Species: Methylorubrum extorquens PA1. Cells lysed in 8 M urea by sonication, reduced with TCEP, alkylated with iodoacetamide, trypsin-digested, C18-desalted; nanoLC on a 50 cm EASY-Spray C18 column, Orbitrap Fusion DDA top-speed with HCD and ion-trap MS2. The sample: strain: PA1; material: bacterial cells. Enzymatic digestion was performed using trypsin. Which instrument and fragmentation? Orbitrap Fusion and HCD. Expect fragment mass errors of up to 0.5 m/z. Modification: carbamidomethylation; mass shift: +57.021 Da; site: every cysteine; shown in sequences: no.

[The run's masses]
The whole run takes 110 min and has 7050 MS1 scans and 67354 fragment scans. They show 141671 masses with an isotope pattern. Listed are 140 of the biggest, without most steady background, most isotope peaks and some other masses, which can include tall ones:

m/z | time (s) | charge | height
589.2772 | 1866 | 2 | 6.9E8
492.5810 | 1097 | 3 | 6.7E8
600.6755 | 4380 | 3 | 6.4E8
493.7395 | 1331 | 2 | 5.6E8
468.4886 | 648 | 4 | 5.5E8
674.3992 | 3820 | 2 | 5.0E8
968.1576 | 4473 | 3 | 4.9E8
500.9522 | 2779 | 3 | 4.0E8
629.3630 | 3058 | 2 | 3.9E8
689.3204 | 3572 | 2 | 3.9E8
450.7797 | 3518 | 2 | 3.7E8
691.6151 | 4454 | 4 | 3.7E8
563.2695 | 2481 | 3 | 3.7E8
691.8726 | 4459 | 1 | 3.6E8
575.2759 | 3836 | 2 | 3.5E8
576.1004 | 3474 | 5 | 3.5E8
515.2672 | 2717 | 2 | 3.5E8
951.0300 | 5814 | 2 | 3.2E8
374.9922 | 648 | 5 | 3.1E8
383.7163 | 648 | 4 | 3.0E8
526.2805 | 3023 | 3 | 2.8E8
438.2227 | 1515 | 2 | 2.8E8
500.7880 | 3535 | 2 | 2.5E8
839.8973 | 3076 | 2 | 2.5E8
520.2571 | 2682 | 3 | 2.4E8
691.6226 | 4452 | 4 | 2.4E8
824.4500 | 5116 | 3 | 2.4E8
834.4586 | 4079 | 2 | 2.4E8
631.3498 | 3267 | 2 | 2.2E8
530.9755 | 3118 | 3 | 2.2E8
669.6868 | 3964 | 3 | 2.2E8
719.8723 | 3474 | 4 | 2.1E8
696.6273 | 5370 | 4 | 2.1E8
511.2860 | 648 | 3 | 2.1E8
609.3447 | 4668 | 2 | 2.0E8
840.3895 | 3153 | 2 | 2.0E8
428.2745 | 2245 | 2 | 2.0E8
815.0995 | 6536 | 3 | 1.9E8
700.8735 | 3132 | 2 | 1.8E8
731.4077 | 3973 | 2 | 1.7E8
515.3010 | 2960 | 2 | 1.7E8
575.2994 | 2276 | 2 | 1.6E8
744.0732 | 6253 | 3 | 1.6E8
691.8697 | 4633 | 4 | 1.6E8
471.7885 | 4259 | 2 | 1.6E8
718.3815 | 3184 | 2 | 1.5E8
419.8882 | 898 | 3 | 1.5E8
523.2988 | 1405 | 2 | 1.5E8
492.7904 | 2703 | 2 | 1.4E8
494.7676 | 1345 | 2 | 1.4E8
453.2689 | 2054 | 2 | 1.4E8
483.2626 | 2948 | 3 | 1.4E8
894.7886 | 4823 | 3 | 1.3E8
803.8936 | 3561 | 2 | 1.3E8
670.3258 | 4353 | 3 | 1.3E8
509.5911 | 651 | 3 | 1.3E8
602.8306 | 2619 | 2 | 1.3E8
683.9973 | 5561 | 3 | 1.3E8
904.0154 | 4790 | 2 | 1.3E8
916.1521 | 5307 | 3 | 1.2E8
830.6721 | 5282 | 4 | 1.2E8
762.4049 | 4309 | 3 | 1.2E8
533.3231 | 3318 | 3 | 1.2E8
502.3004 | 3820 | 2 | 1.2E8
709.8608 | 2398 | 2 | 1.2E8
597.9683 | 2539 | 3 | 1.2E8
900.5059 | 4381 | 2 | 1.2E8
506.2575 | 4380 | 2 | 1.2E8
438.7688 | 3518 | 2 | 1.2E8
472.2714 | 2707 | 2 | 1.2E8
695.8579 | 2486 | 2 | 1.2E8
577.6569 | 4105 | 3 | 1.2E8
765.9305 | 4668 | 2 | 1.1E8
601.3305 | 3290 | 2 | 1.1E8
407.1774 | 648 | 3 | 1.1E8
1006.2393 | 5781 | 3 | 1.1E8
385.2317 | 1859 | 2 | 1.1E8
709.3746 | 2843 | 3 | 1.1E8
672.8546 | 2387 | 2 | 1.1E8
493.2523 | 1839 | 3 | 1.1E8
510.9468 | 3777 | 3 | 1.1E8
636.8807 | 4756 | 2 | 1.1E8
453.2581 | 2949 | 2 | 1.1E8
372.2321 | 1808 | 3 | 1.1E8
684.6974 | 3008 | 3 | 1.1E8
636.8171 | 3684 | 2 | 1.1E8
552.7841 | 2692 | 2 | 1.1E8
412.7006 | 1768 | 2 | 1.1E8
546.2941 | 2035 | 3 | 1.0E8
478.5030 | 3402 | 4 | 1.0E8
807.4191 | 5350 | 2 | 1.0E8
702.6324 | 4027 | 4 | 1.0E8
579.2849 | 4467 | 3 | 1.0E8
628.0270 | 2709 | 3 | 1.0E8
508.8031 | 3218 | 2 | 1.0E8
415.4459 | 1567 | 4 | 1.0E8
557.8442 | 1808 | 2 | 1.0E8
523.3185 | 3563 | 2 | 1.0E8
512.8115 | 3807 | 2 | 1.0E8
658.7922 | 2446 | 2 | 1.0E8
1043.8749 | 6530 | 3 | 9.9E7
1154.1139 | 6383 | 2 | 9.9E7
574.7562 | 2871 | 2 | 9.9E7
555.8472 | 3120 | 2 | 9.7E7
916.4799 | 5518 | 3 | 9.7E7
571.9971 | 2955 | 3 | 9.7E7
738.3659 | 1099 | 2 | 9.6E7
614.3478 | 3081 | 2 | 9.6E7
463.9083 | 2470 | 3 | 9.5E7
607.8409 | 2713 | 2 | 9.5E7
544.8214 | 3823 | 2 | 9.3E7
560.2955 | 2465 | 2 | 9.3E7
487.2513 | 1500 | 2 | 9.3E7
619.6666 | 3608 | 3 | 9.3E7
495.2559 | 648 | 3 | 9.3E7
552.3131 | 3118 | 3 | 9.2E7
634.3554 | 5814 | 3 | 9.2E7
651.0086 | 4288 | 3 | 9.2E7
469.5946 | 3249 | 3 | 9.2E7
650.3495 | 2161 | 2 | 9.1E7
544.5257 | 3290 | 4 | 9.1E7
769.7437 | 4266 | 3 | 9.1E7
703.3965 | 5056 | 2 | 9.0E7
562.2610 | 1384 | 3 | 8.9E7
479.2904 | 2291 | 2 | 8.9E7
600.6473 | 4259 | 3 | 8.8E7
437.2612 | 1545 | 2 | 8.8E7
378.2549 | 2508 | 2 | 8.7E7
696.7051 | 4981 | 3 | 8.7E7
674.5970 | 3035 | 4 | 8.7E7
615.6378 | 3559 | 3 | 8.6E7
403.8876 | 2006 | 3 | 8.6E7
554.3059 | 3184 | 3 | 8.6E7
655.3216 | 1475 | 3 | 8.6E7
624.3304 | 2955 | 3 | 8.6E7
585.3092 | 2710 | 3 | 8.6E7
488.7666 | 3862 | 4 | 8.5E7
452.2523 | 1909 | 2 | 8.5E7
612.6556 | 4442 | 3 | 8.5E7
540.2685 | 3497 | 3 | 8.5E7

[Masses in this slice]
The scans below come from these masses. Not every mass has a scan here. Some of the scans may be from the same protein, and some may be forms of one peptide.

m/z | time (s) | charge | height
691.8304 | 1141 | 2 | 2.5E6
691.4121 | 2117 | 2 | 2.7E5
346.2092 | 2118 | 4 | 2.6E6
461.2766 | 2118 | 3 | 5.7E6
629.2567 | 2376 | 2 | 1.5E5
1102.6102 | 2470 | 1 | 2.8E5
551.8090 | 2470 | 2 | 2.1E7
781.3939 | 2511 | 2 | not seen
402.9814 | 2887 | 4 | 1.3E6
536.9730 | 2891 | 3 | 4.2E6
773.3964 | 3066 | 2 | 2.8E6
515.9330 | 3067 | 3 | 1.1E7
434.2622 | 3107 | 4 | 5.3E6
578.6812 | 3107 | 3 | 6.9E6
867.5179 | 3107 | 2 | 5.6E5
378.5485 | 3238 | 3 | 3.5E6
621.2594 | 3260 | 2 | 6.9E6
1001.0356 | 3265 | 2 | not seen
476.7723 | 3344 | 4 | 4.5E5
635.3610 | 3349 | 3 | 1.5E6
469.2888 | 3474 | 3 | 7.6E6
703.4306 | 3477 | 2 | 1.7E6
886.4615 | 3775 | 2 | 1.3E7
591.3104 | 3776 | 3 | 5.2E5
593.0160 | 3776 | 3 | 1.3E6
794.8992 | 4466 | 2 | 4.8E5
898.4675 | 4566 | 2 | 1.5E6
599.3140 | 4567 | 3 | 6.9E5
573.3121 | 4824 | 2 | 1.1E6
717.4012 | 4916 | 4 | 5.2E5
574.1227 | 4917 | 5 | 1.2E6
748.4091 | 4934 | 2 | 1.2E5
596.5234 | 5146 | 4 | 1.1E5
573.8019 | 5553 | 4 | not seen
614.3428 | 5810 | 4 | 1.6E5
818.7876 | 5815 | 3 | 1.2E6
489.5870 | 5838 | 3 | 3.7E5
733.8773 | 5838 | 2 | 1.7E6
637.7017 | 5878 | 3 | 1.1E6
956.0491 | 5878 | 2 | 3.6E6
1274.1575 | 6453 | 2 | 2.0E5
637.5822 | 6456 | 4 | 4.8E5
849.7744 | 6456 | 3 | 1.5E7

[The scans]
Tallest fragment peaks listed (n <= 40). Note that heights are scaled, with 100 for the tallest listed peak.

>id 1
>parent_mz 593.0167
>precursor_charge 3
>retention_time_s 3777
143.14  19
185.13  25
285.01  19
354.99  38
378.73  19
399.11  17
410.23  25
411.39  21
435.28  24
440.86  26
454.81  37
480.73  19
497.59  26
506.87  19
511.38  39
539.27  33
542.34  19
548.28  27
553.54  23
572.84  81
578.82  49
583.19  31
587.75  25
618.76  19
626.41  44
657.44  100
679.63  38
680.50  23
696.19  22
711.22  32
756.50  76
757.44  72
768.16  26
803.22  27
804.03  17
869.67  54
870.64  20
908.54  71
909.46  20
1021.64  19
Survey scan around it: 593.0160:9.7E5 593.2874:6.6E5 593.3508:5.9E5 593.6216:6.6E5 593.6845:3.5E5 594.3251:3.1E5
What each peak is: no ion series assigned
Possible sequences: unidentified

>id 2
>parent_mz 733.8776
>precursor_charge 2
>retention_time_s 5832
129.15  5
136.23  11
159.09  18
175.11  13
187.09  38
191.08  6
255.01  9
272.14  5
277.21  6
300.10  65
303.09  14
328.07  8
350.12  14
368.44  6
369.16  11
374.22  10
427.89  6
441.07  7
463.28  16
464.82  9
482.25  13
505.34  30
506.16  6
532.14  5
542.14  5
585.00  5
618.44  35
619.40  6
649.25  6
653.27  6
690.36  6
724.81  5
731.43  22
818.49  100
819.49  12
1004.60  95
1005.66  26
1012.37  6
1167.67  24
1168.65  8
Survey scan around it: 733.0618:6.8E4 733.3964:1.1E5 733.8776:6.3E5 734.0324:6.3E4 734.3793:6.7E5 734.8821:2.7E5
What each peak is: 818.49 = y7 | 1004.60 = y8 | 300.10 = b3 | 187.09 = b2 | 618.44 = y5 | 505.34 = y4 | 1005.66 = y8 M+1 | 1167.67 = y9 | 731.43 = y6 | 463.28 = b4 | 303.09 = y2 | 175.11 = y1 | 819.49 = y7 M+1 | 136.23 = immonium Y | 374.22 = y3 | 1168.65 = y9 M+1 | 619.40 = y5 M+1 | 649.25 = b5 | 506.16 = y4 M+1 | 724.81 = precursor-H2O(2+) | 272.14 = a3
Possible sequences:
1. DALYWSILMAQR (prob. 99%)
Source protein: Pyruvate kinase (pyk, A0A1S1P7P5, Methylorubrum extorquens)

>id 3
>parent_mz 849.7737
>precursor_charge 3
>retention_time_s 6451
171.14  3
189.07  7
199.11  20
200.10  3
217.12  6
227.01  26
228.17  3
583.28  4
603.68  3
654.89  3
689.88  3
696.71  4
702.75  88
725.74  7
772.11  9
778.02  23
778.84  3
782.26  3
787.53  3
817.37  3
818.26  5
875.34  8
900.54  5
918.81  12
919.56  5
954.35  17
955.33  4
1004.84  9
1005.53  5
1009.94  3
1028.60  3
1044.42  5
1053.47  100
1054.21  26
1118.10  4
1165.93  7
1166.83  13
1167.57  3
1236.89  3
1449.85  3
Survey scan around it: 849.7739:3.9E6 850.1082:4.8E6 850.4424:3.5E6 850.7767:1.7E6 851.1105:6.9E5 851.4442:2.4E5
What each peak is: 1053.47 = y21(2+) | 702.75 = y21(3+) | 778.02 = y23(3+) | 199.11 = b2-H2O | 954.35 = y19(2+) | 918.81 = y18(2+) | 772.11 = y23-H2O(3+) or y23-NH3(3+) | 1004.84 = y20(2+) | 875.34 = y17(2+) | 189.07 = a2 | 725.74 = y14(2+) | 217.12 = b2 | 900.54 = y8 | 583.28 = y10(2+) | 689.88 = y13(2+) | 1236.89 = y11 | 787.53 = y7 | 1028.60 = y9 | 817.37 = y16(2+) | 1449.85 = y14
Possible sequences:
1. SEPEPTASDAIAAAAHQIVEALSLR (prob. 99%)
Source protein: Pyruvate kinase (pyk, A0A1S1P7P5, Methylorubrum extorquens)

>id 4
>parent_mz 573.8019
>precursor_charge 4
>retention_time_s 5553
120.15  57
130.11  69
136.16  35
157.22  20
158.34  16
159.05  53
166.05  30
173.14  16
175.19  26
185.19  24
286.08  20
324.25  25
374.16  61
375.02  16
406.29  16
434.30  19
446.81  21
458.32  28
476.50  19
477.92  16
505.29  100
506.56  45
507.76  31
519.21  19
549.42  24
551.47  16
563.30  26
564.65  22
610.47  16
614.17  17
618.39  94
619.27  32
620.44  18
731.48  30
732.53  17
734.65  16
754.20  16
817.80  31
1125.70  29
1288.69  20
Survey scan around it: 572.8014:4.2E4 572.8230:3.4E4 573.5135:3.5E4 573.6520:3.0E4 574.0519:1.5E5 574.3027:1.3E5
Relative to scan 2, the neutral mass is about 825.44 Da heavier. Shared peaks include scan 2's y1, y3, y4, y5 and y6. Shifted by that mass: scan 2's b3 to 1125.70 (b10 here), b4 to 1288.69 (b11 here).
What each peak is: 505.29 = y4 | 618.39 = y5 | 374.16 = y3 | 159.05 = immonium W | 506.56 = b9(2+) | 136.16 = immonium Y | 619.27 = y5 M+1 | 731.48 = y6 | 1125.70 = b10 | 563.30 = b10(2+) | 175.19 = y1 | 185.19 = b2 | 1288.69 = b11 | 157.22 = a2 | 732.53 = y6 M+1 | 375.02 = y3 M+1
Possible sequences:
1. IAEQVERDALYWSILMAQR (prob. 99%)
Source protein: Pyruvate kinase (pyk, A0A1S1P7P5, Methylorubrum extorquens)

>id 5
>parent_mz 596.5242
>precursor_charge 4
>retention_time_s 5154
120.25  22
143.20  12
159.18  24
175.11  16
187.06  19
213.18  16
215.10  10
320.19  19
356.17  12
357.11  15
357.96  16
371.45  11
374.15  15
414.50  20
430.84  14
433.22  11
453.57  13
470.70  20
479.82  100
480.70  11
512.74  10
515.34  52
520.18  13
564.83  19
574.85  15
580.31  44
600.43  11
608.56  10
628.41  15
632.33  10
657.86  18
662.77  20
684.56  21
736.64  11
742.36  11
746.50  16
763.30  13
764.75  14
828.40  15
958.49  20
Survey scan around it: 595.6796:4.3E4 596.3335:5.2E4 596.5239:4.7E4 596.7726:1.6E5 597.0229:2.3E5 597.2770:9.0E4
What each peak is: no ion series assigned
Possible sequences: no peptide assigned

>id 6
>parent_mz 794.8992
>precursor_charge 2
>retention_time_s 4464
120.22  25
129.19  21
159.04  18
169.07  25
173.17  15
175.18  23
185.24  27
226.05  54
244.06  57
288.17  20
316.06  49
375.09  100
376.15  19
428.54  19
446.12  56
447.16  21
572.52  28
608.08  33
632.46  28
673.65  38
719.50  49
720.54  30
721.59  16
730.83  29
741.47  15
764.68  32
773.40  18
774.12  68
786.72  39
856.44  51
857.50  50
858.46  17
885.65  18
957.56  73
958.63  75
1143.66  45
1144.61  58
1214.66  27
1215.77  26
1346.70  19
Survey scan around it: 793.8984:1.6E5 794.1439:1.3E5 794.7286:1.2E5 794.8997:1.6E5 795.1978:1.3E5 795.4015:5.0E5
What each peak is: 375.09 = b3 | 957.56 = y9 | 244.06 = b2 | 446.12 = b4 | 226.05 = b2-H2O | 856.44 = y8 | 719.50 = y7 | 1143.66 = y10 | 673.65 = y12(2+) | 608.08 = y11(2+) | 720.54 = y7 M+1 | 572.52 = y10(2+) | 632.46 = y6 or b5 | 1214.66 = y11 | 1215.77 = y11 M+1 | 175.18 = y1 | 447.16 = b4 M+1 | 288.17 = y2 | 376.15 = b3 M+1 | 159.04 = immonium W
Possible sequences:
1. (carb)-SIMAWTHSGSTVLR (prob. 90%)
Source protein: Pyruvate kinase (pyk, A0A1S1P7P5, Methylorubrum extorquens)

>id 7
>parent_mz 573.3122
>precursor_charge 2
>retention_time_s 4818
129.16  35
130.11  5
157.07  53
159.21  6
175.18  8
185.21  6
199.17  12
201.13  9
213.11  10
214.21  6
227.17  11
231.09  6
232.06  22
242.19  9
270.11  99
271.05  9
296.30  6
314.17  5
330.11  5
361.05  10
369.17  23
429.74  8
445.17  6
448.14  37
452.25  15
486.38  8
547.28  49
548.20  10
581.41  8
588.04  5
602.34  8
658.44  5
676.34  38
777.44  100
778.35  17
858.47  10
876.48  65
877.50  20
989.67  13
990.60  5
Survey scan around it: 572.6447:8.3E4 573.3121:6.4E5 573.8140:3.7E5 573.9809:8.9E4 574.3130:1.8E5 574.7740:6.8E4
What each peak is: 777.44 = y7 | 270.11 = b2 | 876.48 = y8 | 157.07 = b1 | 547.28 = y5 | 676.34 = y6 | 448.14 = y4 | 129.16 = a1 | 369.17 = b3 | 232.06 = y2 | 877.50 = y8 M+1 | 778.35 = y7 M+1 | 452.25 = b4-H2O | 989.67 = y9 | 548.20 = y5 M+1 | 361.05 = y3 | 858.47 = y8-H2O | 242.19 = a2 | 486.38 = y9-H2O(2+) | 581.41 = b5-H2O | 175.18 = y1 | 429.74 = y8-H2O(2+) | 990.60 = y9 M+1 | 658.44 = y6-H2O
Possible sequences:
1. (carb)-LIVTEVSEGR (prob. 90%)
Source protein: Pyruvate kinase (pyk, A0A1S1P7P5, Methylorubrum extorquens)

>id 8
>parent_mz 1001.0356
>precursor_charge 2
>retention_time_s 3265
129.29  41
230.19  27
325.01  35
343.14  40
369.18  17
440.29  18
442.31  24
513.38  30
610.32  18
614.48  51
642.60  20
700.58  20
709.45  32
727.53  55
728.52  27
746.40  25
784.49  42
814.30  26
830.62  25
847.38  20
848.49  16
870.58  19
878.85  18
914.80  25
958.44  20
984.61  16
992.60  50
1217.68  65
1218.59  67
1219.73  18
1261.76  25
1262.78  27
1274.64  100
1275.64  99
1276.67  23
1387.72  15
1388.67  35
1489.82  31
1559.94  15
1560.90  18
What each peak is: 1274.64 = y12 | 1275.64 = y12 M+1 | 1217.68 = y11 | 727.53 = b7 | 614.48 = b6 | 784.49 = b8 | 343.14 = b3 | 709.45 = b7-H2O | 513.38 = b5 | 230.19 = b2 | 728.52 = b7 M+1 | 746.40 = y6 | 442.31 = b4 | 847.38 = y7 | 1560.90 = y15 M+1 | 1387.72 = y13 | 1559.94 = y15
Possible sequences:
1. TKIVATLGPASDTPEMIEK (prob. 99%)
Source protein: Pyruvate kinase (pyk, A0A1S1P7P5, Methylorubrum extorquens)

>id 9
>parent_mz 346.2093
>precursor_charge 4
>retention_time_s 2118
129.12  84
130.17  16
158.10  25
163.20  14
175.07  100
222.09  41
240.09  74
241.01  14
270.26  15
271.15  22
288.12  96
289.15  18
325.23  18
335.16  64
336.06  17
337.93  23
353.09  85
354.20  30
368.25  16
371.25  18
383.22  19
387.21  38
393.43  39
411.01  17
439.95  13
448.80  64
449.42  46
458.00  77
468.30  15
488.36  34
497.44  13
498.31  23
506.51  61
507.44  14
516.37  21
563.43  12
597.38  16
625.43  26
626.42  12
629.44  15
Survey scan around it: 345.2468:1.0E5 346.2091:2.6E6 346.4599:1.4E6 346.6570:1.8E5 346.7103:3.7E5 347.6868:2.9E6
What each peak is: 175.07 = y1 | 288.12 = y2 | 458.00 = y7(2+) | 240.09 = b2-H2O | 506.51 = y8(2+) | 393.43 = y6(2+) | 387.21 = y3 | 498.31 = b8(2+) or y4-H2O | 271.15 = y2-NH3 | 516.37 = y4 | 371.25 = b3 | 597.38 = b5 | 368.25 = b6-H2O(2+) | 629.44 = y5 | 468.30 = b4 | 497.44 = y8-H2O(2+)
Possible sequences:
1. EKLPERIEVIR (prob. 99%)
Source protein: Pyruvate kinase (pyk, A0A1S1P7P5, Methylorubrum extorquens)

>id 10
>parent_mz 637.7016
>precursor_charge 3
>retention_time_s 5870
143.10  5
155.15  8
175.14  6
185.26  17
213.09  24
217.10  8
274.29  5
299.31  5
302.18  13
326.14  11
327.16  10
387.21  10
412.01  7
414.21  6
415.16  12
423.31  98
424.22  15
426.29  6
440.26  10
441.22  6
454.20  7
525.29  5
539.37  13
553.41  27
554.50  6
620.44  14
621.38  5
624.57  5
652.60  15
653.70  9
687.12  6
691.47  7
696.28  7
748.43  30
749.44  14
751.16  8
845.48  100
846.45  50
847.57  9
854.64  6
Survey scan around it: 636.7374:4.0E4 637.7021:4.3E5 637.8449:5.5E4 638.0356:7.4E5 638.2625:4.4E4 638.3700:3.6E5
What each peak is: 845.48 = y8 | 423.31 = y8(2+) | 846.45 = y8 M+1 | 748.43 = y7 | 553.41 = b6 | 213.09 = b2 | 185.26 = a2 | 652.60 = b7 | 620.44 = y5 | 326.14 = b3 | 387.21 = y3-H2O | 653.70 = b7 M+1 | 691.47 = y6 | 175.14 = y1 | 554.50 = b6 M+1 | 621.38 = y5 M+1 | 624.57 = a7 | 274.29 = y2
Possible sequences:
1. VIIVAGVPFGIPGATNMVR (prob. 99%)
Source protein: Pyruvate kinase (pyk, A0A1S1P7P5, Methylorubrum extorquens)

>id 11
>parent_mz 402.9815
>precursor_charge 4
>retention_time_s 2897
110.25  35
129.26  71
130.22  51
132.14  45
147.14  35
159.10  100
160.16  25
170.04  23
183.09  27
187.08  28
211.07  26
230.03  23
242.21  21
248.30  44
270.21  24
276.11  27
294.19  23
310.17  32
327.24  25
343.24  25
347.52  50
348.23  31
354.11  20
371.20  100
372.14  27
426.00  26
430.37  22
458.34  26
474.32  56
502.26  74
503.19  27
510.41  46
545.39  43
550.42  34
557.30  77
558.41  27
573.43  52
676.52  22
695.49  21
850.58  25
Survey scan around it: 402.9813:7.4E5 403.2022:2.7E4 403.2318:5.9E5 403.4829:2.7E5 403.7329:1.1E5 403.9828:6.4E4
What each peak is: 159.10 = immonium W | 371.20 = b3 | 557.30 = y5 | 502.26 = b4 | 129.26 = a1 or y1-H2O | 573.43 = b5 | 248.30 = y2 | 147.14 = y1 | 110.25 = immonium H | 372.14 = b3 M+1 | 558.41 = y5 M+1 | 503.19 = b4 M+1 | 426.00 = y8(2+) | 458.34 = b8(2+) | 850.58 = y8 | 343.24 = a3 | 270.21 = b2 | 676.52 = y6-H2O | 242.21 = a2 | 354.11 = b3-NH3
Possible sequences:
1. RLTMAWGVHPIVTK (prob. 99%)
Source protein: Pyruvate kinase (pyk, A0A1S1P7P5, Methylorubrum extorquens)

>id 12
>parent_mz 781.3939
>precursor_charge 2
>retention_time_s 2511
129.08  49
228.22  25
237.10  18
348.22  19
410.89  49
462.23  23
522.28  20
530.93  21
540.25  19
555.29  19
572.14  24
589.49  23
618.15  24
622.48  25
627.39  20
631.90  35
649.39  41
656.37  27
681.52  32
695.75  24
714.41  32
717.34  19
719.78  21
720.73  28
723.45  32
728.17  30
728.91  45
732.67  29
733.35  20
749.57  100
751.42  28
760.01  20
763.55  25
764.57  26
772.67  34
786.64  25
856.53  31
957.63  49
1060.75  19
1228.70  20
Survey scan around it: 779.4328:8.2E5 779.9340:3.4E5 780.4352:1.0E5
Against scan 6, this peptide measures about 27.01 Da lighter. Recurring here: scan 6's y8 and y9. Shifted by that mass: that scan's b3 to 348.22.
What each peak is: 957.63 = y9 | 772.67 = precursor-H2O(2+) | 681.52 = y12(2+) | 856.53 = y8 | 348.22 = b3
Possible sequences:
1. SIM(ox)AWTHSGSTVLR (prob. 99%)
Source protein: Pyruvate kinase (pyk, A0A1S1P7P5, Methylorubrum extorquens)

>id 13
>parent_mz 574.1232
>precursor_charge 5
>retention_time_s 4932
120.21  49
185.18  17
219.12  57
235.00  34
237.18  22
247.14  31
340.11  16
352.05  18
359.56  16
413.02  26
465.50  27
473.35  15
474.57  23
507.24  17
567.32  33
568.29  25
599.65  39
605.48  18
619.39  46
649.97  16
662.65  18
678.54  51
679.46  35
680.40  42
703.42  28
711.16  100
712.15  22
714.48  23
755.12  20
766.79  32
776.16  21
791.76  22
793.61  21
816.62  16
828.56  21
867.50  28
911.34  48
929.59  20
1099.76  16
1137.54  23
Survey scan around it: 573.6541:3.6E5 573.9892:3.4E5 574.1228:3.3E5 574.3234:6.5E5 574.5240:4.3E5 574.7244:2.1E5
What each peak is: 711.16 = y13(2+) | 219.12 = a2 | 120.21 = immonium F | 911.34 = y17(2+) | 567.32 = b10(2+) | 247.14 = b2 | 867.50 = y16(2+) | 703.42 = y6 | 465.50 = y8(2+) | 1137.54 = y21(2+) | 474.57 = y13(3+) | 237.18 = y4(2+) | 929.59 = y8 | 662.65 = y12(2+) | 1099.76 = y10 | 473.35 = y4
Possible sequences:
1. VFLPHPEILSALEPSHGILIDDGKLR (prob. 90%)
Source protein: Pyruvate kinase (pyk, A0A1S1P7P5, Methylorubrum extorquens)

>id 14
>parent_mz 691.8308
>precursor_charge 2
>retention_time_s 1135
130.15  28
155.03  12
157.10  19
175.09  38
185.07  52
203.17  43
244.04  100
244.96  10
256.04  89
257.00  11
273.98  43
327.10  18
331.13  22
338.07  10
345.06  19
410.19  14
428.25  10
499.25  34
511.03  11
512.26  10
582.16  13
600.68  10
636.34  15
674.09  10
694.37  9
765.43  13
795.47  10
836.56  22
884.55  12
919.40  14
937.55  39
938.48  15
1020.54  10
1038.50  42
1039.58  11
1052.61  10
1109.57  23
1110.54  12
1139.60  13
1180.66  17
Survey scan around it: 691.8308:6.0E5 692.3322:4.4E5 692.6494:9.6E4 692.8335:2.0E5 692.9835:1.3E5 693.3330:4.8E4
What each peak is: 244.04 = y3 | 256.04 = b3-H2O | 185.07 = b2-H2O | 273.98 = b3 | 203.17 = b2 | 1038.50 = y11 | 937.55 = y10 | 175.09 = a2 | 499.25 = y6 | 1109.57 = y12 | 836.56 = y9 | 331.13 = y4 | 345.06 = b4 | 327.10 = b4-H2O | 1180.66 = y13 | 938.48 = y10 M+1 | 636.34 = y7 | 919.40 = y10-H2O | 765.43 = y8 | 1139.60 = b12 | 884.55 = b9 | 1110.54 = y12 M+1 | 1039.58 = y11 M+1 | 428.25 = b5-H2O | 1052.61 = b11 | 1020.54 = y11-H2O
Possible sequences:
1. TTAATTAEHPASPGA (prob. 99%)
Source protein: Phosphatidylcholine/phosphatidylserine synthase (KEC54_27060, A0AAX3WMR4, Methylorubrum extorquens)

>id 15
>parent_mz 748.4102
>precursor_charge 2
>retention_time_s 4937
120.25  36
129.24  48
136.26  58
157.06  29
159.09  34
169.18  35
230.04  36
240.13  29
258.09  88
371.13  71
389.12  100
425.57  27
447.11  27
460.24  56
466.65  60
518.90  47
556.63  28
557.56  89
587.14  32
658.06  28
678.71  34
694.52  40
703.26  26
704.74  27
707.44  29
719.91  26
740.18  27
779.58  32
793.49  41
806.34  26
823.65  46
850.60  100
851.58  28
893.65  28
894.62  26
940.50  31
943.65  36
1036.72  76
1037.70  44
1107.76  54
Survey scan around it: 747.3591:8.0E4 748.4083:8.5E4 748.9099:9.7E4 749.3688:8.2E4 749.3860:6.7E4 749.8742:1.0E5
Compared with scan 11, this peptide measures about 113.09 Da lighter. Shared peaks include scan 11's y5 and y8. Moved by the same mass: scan 11's b2 to 157.06 (b1 here), b3 to 258.09 (b2 here), b4 to 389.12 (b3 here).
What each peak is: 850.60 = y8 | 389.12 = b3 | 557.56 = y5 | 258.09 = b2 | 1036.72 = y9 | 371.13 = b3-H2O | 460.24 = b4 or y4 | 1107.76 = y10 | 129.24 = a1 or y1-H2O | 518.90 = y9(2+) or b9(2+) | 1037.70 = y9 M+1 | 793.49 = y7 | 694.52 = y6 | 230.04 = a2 | 159.09 = immonium W | 240.13 = b2-H2O | 157.06 = b1 | 851.58 = y8 M+1 | 703.26 = b6
Possible sequences:
1. (carb)-LTMAWGVHPIVTK (prob. 85%)
Source protein: Pyruvate kinase (pyk, A0A1S1P7P5, Methylorubrum extorquens)

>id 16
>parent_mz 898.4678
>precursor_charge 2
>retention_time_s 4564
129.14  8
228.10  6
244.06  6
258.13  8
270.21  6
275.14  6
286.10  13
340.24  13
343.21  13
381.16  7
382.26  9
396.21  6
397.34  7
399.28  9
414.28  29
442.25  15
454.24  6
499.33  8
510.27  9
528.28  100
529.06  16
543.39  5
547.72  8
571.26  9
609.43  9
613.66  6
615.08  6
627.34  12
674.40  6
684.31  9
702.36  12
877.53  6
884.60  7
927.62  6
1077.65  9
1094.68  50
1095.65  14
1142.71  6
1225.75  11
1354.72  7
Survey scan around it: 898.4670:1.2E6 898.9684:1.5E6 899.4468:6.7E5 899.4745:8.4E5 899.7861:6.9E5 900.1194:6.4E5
What each peak is: 528.28 = y5 | 1094.68 = y10 | 414.28 = a5 or y4-NH3 | 442.25 = b5 | 1095.65 = y10 M+1 | 343.21 = b4 | 286.10 = b3 | 627.34 = y6 | 702.36 = b7 | 1225.75 = y11 | 684.31 = b7-H2O | 510.27 = y5-H2O | 571.26 = b6 | 1077.65 = y10-NH3 | 609.43 = y6-H2O | 547.72 = y10(2+) | 129.14 = y1-H2O | 499.33 = y9(2+) | 884.60 = y8 | 1354.72 = y12 | 275.14 = y2 | 613.66 = y11(2+) | 674.40 = a7 | 543.39 = a6
Possible sequences:
1. GDLGVEMPLEQVPGVQK (prob. 99%)
Source protein: Pyruvate kinase (pyk, A0A1S1P7P5, Methylorubrum extorquens)

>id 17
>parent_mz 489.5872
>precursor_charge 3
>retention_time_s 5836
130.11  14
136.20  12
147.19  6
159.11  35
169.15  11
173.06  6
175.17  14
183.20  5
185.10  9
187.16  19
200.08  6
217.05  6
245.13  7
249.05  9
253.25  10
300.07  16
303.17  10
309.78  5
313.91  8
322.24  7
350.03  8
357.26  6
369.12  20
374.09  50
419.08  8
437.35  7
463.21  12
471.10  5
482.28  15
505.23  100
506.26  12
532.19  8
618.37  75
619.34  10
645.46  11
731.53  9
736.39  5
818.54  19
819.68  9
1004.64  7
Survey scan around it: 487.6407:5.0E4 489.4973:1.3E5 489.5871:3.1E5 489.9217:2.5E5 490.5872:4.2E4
Same neutral mass as scan 2, at another charge and at about the same time. The peaks in common include scan 2's y1, y2, y3, y4, y5, y6, y7 and y8.
What each peak is: 505.23 = y4 | 618.37 = y5 | 374.09 = y3 | 159.11 = immonium W | 369.12 = b6(2+) | 187.16 = b2 | 818.54 = y7 | 300.07 = b3 | 175.17 = y1 | 136.20 = immonium Y | 506.26 = y4 M+1 | 463.21 = b4 | 169.15 = b2-H2O | 619.34 = y5 M+1 | 253.25 = y4(2+) | 303.17 = y2 | 819.68 = y7 M+1 | 731.53 = y6 | 1004.64 = y8 | 309.78 = y5(2+) | 736.39 = b6
Possible sequences:
1. DALYWSILMAQR (prob. 99%)
Source protein: Pyruvate kinase (pyk, A0A1S1P7P5, Methylorubrum extorquens)

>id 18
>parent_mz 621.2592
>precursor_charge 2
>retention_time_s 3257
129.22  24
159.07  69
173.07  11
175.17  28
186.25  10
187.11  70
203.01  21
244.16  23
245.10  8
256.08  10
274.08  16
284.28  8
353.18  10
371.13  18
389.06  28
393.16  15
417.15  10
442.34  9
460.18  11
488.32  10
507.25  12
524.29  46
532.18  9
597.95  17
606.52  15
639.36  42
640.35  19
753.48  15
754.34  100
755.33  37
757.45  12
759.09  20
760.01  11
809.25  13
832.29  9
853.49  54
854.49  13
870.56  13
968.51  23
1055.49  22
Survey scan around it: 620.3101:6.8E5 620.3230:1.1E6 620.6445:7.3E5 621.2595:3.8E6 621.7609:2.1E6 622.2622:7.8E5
What each peak is: 754.34 = y6 | 187.11 = b2 | 159.07 = a2 | 853.49 = y7 | 524.29 = y4 | 639.36 = y5 | 755.33 = y6 M+1 | 389.06 = b4 | 175.17 = y1 | 968.51 = y8 | 1055.49 = y9 | 640.35 = y5 M+1 | 371.13 = b4-H2O | 274.08 = b3 | 393.16 = y3 | 854.49 = y7 M+1 | 507.25 = y4-NH3 | 256.08 = b3-H2O | 488.32 = b5
Possible sequences:
1. DASDVDDMAFR (prob. 99%)
Source protein: Pyruvate kinase (pyk, A0A1S1P7P5, Methylorubrum extorquens)

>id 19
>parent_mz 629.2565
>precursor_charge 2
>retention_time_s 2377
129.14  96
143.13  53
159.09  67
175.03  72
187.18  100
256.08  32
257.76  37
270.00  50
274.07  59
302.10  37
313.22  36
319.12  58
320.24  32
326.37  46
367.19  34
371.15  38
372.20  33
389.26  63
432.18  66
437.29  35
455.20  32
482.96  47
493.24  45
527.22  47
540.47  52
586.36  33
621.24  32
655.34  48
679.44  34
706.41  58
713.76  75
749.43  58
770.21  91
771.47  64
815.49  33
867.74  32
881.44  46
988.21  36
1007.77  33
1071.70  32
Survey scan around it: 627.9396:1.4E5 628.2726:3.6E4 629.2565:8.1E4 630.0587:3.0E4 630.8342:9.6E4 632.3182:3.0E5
Against scan 18, this peptide measures about 15.99 Da heavier. The peaks in common include that scan's b2, b3, b4 and y1. Moved by the same mass: scan 18's y4 to 540.47, y5 to 655.34, y6 to 770.21, y9 to 1071.70.
What each peak is: 187.18 = b2 | 770.21 = y6 | 175.03 = y1 | 159.09 = a2 | 389.26 = b4 | 274.07 = b3 | 540.47 = y4 | 655.34 = y5 | 371.15 = b4-H2O | 256.08 = b3-H2O | 1071.70 = y9
Possible sequences:
1. DASDVDDM(ox)AFR (prob. 99%)
Source protein: Pyruvate kinase (pyk, A0A1S1P7P5, Methylorubrum extorquens)

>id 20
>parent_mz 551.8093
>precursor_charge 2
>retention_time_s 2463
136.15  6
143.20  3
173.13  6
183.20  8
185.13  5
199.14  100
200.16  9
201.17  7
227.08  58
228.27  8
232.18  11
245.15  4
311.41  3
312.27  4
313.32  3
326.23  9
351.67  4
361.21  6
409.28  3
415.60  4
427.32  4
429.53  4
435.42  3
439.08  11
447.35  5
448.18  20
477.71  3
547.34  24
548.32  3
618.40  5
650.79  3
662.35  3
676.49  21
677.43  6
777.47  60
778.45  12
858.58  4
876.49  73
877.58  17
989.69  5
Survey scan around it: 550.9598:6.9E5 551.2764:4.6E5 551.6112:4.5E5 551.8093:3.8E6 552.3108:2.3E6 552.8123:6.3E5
Compared with scan 7, the neutral mass is about 43.01 Da lighter. The peaks in common include scan 7's y2, y3, y4, y5, y6, y7, y8 and y9. Shifted by that mass: scan 7's b2 to 227.08, b3 to 326.23.
What each peak is: 199.14 = a2 | 876.49 = y8 | 777.47 = y7 | 227.08 = b2 | 547.34 = y5 | 676.49 = y6 | 448.18 = y4 | 877.58 = y8 M+1 | 778.45 = y7 M+1 | 439.08 = y8(2+) | 232.18 = y2 | 326.23 = b3 | 677.43 = y6 M+1 | 361.21 = y3 | 989.69 = y9 | 858.58 = y8-H2O | 427.32 = b4 | 409.28 = b4-H2O | 548.32 = y5 M+1
Possible sequences:
1. LIVTEVSEGR (prob. 99%)
Source protein: Pyruvate kinase (pyk, A0A1S1P7P5, Methylorubrum extorquens)

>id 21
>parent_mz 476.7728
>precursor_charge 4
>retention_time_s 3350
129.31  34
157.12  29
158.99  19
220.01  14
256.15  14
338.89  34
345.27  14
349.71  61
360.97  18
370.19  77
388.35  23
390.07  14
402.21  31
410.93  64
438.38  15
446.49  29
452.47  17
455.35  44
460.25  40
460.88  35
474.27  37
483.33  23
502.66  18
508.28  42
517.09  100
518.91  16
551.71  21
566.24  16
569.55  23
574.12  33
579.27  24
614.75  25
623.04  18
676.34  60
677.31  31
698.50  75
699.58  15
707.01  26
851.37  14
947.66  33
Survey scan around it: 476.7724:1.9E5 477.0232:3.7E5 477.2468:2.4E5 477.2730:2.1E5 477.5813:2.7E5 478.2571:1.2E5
What each peak is: 517.09 = b10(2+) | 410.93 = b8(2+) | 676.34 = y6 | 508.28 = y4 | 460.25 = b9(2+) | 474.27 = y13(3+) | 338.89 = y6(2+) | 677.31 = y6 M+1 | 614.75 = b12(2+) | 579.27 = y5 | 388.35 = y7(2+) | 345.27 = b10(3+)
Possible sequences:
1. KGVSLPHTVLPVPAMTEK (prob. 99%)
Source protein: Pyruvate kinase (pyk, A0A1S1P7P5, Methylorubrum extorquens)

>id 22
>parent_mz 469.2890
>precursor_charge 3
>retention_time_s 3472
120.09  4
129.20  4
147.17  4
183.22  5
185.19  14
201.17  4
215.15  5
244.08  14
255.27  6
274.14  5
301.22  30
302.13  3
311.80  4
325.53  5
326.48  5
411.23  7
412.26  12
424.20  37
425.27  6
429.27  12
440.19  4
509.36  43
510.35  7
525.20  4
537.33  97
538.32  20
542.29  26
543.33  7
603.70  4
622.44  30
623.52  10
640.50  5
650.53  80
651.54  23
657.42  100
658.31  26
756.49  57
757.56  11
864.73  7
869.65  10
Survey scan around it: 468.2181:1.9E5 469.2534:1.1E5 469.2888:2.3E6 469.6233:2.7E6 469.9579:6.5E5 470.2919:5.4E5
What each peak is: 657.42 = y6 | 537.33 = b5 | 650.53 = b6 | 756.49 = y7 | 509.36 = a5 | 424.20 = b4 | 301.22 = y3 | 658.31 = y6 M+1 | 542.29 = y5 | 651.54 = b6 M+1 | 538.32 = b5 M+1 | 244.08 = y2 | 412.26 = y4-NH3 | 429.27 = y4 | 757.56 = y7 M+1 | 869.65 = y8 | 411.23 = y4-H2O | 864.73 = b8 | 543.33 = y5 M+1 | 425.27 = b4 M+1 | 215.15 = y4(2+) | 147.17 = y1
Possible sequences:
1. RPIGILVDLQGPK (prob. 99%)
Source protein: Pyruvate kinase (pyk, A0A1S1P7P5, Methylorubrum extorquens)

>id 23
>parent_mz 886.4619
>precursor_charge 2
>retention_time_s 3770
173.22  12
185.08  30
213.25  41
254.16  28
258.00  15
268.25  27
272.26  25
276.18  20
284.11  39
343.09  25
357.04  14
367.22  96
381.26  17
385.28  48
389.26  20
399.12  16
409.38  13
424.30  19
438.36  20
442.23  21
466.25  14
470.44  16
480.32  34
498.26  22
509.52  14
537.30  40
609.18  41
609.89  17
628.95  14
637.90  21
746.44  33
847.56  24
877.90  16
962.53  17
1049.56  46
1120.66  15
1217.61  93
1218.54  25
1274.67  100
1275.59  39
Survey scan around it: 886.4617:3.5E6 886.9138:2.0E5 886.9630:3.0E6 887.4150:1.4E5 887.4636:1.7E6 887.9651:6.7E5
Against scan 8, the neutral mass is about 229.15 Da lighter. Recurring here: that scan's y6, y7, y11 and y12. Shifted by that mass: scan 8's b4 to 213.25 (b2 here), b5 to 284.11 (b3 here), b6 to 385.28 (b4 here), b7 to 498.26 (b5 here).
What each peak is: 1274.67 = y12 | 367.22 = b4-H2O | 1217.61 = y11 | 385.28 = b4 | 1049.56 = y9 | 213.25 = b2 | 609.18 = y11(2+) | 537.30 = b6-H2O | 284.11 = b3 | 1275.59 = y12 M+1 | 480.32 = b5-H2O | 746.44 = y6 | 185.08 = a2 | 1218.54 = y11 M+1 | 847.56 = y7 | 498.26 = b5 | 637.90 = y12(2+) | 276.18 = y2 | 389.26 = y3 | 962.53 = y8 | 470.44 = a5 | 1120.66 = y10 | 628.95 = y12-H2O(2+)
Possible sequences:
1. IVATLGPASDTPEMIEK (prob. 99%)
Source protein: Pyruvate kinase (pyk, A0A1S1P7P5, Methylorubrum extorquens)

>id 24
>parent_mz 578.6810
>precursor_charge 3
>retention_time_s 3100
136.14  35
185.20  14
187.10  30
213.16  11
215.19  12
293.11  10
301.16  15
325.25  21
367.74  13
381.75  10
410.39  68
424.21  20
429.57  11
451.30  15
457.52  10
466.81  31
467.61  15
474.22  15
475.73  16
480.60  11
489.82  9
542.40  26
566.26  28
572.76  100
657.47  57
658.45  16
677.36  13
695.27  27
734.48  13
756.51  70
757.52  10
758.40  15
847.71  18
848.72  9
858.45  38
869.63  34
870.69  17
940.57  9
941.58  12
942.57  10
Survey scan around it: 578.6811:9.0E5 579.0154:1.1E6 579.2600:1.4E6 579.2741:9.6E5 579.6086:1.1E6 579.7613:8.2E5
Against scan 22, this peptide measures about 328.18 Da heavier. Recurring here: that scan's y3, y4(2+), y5, y6, y7 and y8.
What each peak is: 572.76 = precursor-H2O(3+) | 756.51 = y7 | 657.47 = y6 | 869.63 = y8 | 542.40 = y5 | 870.69 = y8 M+1 | 658.45 = y6 M+1 | 301.16 = y3 | 734.48 = b7-H2O | 215.19 = y4(2+) | 757.52 = y7 M+1 | 489.82 = b9(2+)
Possible sequences:
1. EAKRPIGILVDLQGPK (prob. 90%)
Source protein: Pyruvate kinase (pyk, A0A1S1P7P5, Methylorubrum extorquens)

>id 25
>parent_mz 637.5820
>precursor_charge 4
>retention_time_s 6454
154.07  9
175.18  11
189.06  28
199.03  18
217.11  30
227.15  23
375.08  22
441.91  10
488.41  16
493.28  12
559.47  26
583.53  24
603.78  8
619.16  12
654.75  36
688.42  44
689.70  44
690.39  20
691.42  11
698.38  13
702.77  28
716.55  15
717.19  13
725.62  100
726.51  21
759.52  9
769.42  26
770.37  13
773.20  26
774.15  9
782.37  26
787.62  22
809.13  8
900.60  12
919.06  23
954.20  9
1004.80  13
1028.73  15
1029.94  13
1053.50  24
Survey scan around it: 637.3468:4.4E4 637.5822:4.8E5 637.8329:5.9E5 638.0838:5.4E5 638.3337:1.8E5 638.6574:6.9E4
The same neutral mass as scan 3, at another charge and at about the same time. Recurring here: scan 3's y9, y10(2+), y13(2+), y14(2+), y19(2+), y20(2+), y21(2+) and y21(3+).
What each peak is: 725.62 = y14(2+) | 689.70 = y13(2+) | 688.42 = y6 | 654.75 = y12(2+) | 217.11 = b2 | 189.06 = a2 | 702.77 = y21(3+) | 782.37 = y15(2+) | 559.47 = y5 | 773.20 = y15-H2O(2+) | 583.53 = y10(2+) | 1053.50 = y21(2+) | 787.62 = y7 | 375.08 = y3 | 488.41 = y4 | 1028.73 = y9 | 1004.80 = y20(2+) | 900.60 = y8 | 619.16 = y11(2+) | 175.18 = y1 | 954.20 = y19(2+)
Possible sequences:
1. SEPEPTASDAIAAAAHQIVEALSLR (prob. 99%)
Source protein: Pyruvate kinase (pyk, A0A1S1P7P5, Methylorubrum extorquens)

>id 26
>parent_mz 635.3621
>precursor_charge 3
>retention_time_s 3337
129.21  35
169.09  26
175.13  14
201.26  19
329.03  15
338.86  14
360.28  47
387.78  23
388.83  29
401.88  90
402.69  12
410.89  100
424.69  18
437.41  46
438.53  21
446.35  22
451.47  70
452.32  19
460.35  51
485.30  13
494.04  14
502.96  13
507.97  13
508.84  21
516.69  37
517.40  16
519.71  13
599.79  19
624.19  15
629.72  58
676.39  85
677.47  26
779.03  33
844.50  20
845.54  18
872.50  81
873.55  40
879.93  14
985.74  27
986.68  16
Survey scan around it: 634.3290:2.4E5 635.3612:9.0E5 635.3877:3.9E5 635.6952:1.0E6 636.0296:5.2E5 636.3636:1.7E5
Same neutral mass as scan 21, at another charge and at about the same time. The peaks in common include that scan's b8(2+), b9(2+), b10(2+), y6 and y6(2+).
What each peak is: 410.89 = b8(2+) | 676.39 = y6 | 872.50 = y8 | 451.47 = b9-H2O(2+) | 629.72 = precursor-H2O(3+) | 460.35 = b9(2+) | 360.28 = b7(2+) | 873.55 = y8 M+1 | 516.69 = b10(2+) | 129.21 = y1-H2O | 985.74 = y9 | 677.47 = y6 M+1 | 169.09 = b2-NH3 | 986.68 = y9 M+1 | 338.86 = y6(2+) | 485.30 = b5
Possible sequences:
1. KGVSLPHTVLPVPAMTEK (prob. 99%)
Source protein: Pyruvate kinase (pyk, A0A1S1P7P5, Methylorubrum extorquens)

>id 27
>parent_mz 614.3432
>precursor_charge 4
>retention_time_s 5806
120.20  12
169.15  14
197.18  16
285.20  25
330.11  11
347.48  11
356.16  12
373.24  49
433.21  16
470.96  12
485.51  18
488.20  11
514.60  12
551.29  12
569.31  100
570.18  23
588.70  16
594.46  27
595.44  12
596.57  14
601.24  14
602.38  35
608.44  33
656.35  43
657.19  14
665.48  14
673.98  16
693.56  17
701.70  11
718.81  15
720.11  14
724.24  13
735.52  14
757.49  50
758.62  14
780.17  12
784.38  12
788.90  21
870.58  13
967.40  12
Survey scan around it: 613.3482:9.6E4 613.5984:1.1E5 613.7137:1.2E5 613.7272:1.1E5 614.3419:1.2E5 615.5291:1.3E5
What each peak is: 569.31 = y5 | 757.49 = y7 | 373.24 = y3 | 656.35 = y6 | 594.46 = b6 | 285.20 = y5(2+) | 570.18 = y5 M+1 | 693.56 = b7 | 665.48 = a7 | 758.62 = y7 M+1 | 657.19 = y6 M+1 | 870.58 = y8 | 595.44 = b6 M+1 | 347.48 = b7(2+)
Possible sequences:
1. LGKPVVVATQMLESMITSPVPTR (prob. 90%)
Source protein: Pyruvate kinase (pyk, A0A1S1P7P5, Methylorubrum extorquens)

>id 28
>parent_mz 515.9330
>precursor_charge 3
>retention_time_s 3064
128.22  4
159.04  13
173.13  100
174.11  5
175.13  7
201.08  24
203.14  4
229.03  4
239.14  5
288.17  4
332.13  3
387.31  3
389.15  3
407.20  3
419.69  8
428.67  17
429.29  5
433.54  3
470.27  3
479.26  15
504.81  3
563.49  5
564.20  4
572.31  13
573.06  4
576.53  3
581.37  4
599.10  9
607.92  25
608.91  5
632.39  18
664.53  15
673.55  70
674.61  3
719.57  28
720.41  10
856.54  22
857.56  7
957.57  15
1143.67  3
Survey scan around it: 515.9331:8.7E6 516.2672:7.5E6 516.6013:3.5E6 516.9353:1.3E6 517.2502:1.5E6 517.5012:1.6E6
Compared with scan 12, the neutral mass is about 16.00 Da lighter. Recurring here: that scan's y8 and y9. Shifted by that mass, divided by the ion's charge: that scan's b3 to 332.13, y12(2+) to 673.55.
What each peak is: 173.13 = a2 | 673.55 = y12(2+) | 719.57 = y7 | 607.92 = y11(2+) | 201.08 = b2 | 856.54 = y8 | 632.39 = y6 | 428.67 = y8(2+) | 664.53 = y12-H2O(2+) | 479.26 = y9(2+) | 957.57 = y9 | 572.31 = y10(2+) | 159.04 = immonium W | 720.41 = y7 M+1 | 599.10 = y11-H2O(2+) | 419.69 = y8-H2O(2+) | 857.56 = y8 M+1 | 175.13 = y1 | 563.49 = y10-H2O(2+) | 387.31 = y3 | 1143.67 = y10 | 332.13 = b3
Possible sequences:
1. SIMAWTHSGSTVLR (prob. 99%)
Source protein: Pyruvate kinase (pyk, A0A1S1P7P5, Methylorubrum extorquens)

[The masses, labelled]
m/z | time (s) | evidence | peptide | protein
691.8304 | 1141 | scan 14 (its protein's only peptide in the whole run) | TTAATTAEHPASPGA | Phosphatidylcholine/phosphatidylserine synthase (A0AAX3WMR4) (rests on one peptide)
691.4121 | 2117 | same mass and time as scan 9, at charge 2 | EKLPERIEVIR | pyk
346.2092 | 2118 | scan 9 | EKLPERIEVIR | pyk
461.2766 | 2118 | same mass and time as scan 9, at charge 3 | EKLPERIEVIR | pyk
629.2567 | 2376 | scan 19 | DASDVDDM(ox)AFR | pyk
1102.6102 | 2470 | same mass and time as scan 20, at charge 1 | LIVTEVSEGR | pyk
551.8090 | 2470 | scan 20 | LIVTEVSEGR | pyk
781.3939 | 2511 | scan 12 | SIM(ox)AWTHSGSTVLR | pyk
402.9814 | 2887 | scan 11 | RLTMAWGVHPIVTK | pyk
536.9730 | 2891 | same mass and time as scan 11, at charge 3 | RLTMAWGVHPIVTK | pyk
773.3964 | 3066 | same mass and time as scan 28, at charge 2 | SIMAWTHSGSTVLR | pyk
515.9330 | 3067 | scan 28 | SIMAWTHSGSTVLR | pyk
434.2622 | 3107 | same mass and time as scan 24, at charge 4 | EAKRPIGILVDLQGPK | pyk
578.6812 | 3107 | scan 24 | EAKRPIGILVDLQGPK | pyk
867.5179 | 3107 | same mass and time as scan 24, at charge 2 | EAKRPIGILVDLQGPK | pyk
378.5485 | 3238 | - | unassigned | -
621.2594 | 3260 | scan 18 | DASDVDDMAFR | pyk
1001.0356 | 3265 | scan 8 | TKIVATLGPASDTPEMIEK | pyk
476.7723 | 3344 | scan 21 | KGVSLPHTVLPVPAMTEK | pyk
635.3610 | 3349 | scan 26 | KGVSLPHTVLPVPAMTEK | pyk
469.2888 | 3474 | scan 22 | RPIGILVDLQGPK | pyk
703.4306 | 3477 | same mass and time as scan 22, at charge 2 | RPIGILVDLQGPK | pyk
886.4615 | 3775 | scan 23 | IVATLGPASDTPEMIEK | pyk
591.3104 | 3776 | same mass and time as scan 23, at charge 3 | IVATLGPASDTPEMIEK | pyk
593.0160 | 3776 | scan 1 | unassigned | -
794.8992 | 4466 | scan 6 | (carb)-SIMAWTHSGSTVLR | pyk
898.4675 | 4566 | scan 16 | GDLGVEMPLEQVPGVQK | pyk
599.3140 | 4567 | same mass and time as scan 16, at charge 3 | GDLGVEMPLEQVPGVQK | pyk
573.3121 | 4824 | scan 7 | (carb)-LIVTEVSEGR | pyk
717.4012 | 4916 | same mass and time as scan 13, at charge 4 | VFLPHPEILSALEPSHGILIDDGKLR | pyk
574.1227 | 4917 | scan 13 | VFLPHPEILSALEPSHGILIDDGKLR | pyk
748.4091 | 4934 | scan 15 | (carb)-LTMAWGVHPIVTK | pyk
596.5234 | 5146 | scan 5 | unassigned | -
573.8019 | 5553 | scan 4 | IAEQVERDALYWSILMAQR | pyk
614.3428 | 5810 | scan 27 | LGKPVVVATQMLESMITSPVPTR | pyk
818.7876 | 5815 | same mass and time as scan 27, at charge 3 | LGKPVVVATQMLESMITSPVPTR | pyk
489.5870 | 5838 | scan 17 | DALYWSILMAQR | pyk
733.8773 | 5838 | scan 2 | DALYWSILMAQR | pyk
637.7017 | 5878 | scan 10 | VIIVAGVPFGIPGATNMVR | pyk
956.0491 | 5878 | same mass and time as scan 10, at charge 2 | VIIVAGVPFGIPGATNMVR | pyk
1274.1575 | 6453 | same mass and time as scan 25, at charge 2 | SEPEPTASDAIAAAAHQIVEALSLR | pyk
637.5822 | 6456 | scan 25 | SEPEPTASDAIAAAAHQIVEALSLR | pyk
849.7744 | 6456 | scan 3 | SEPEPTASDAIAAAAHQIVEALSLR | pyk

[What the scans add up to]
- Scans 2, 3, 4, 6, 7, 8, 9, 10, 11, 12, 13, 15, 16, 17, 18, 19, 20, 21, 22, 23, 24, 25, 26, 27 and 28: 18 peptides of Pyruvate kinase (pyk, A0A1S1P7P5, Methylorubrum extorquens). These scans cover residues 7-25, 44-54, 59-74, 107-142, 157-174, 242-258, 267-289, 328-385, 407-431 and 448-466 of its 478 residues.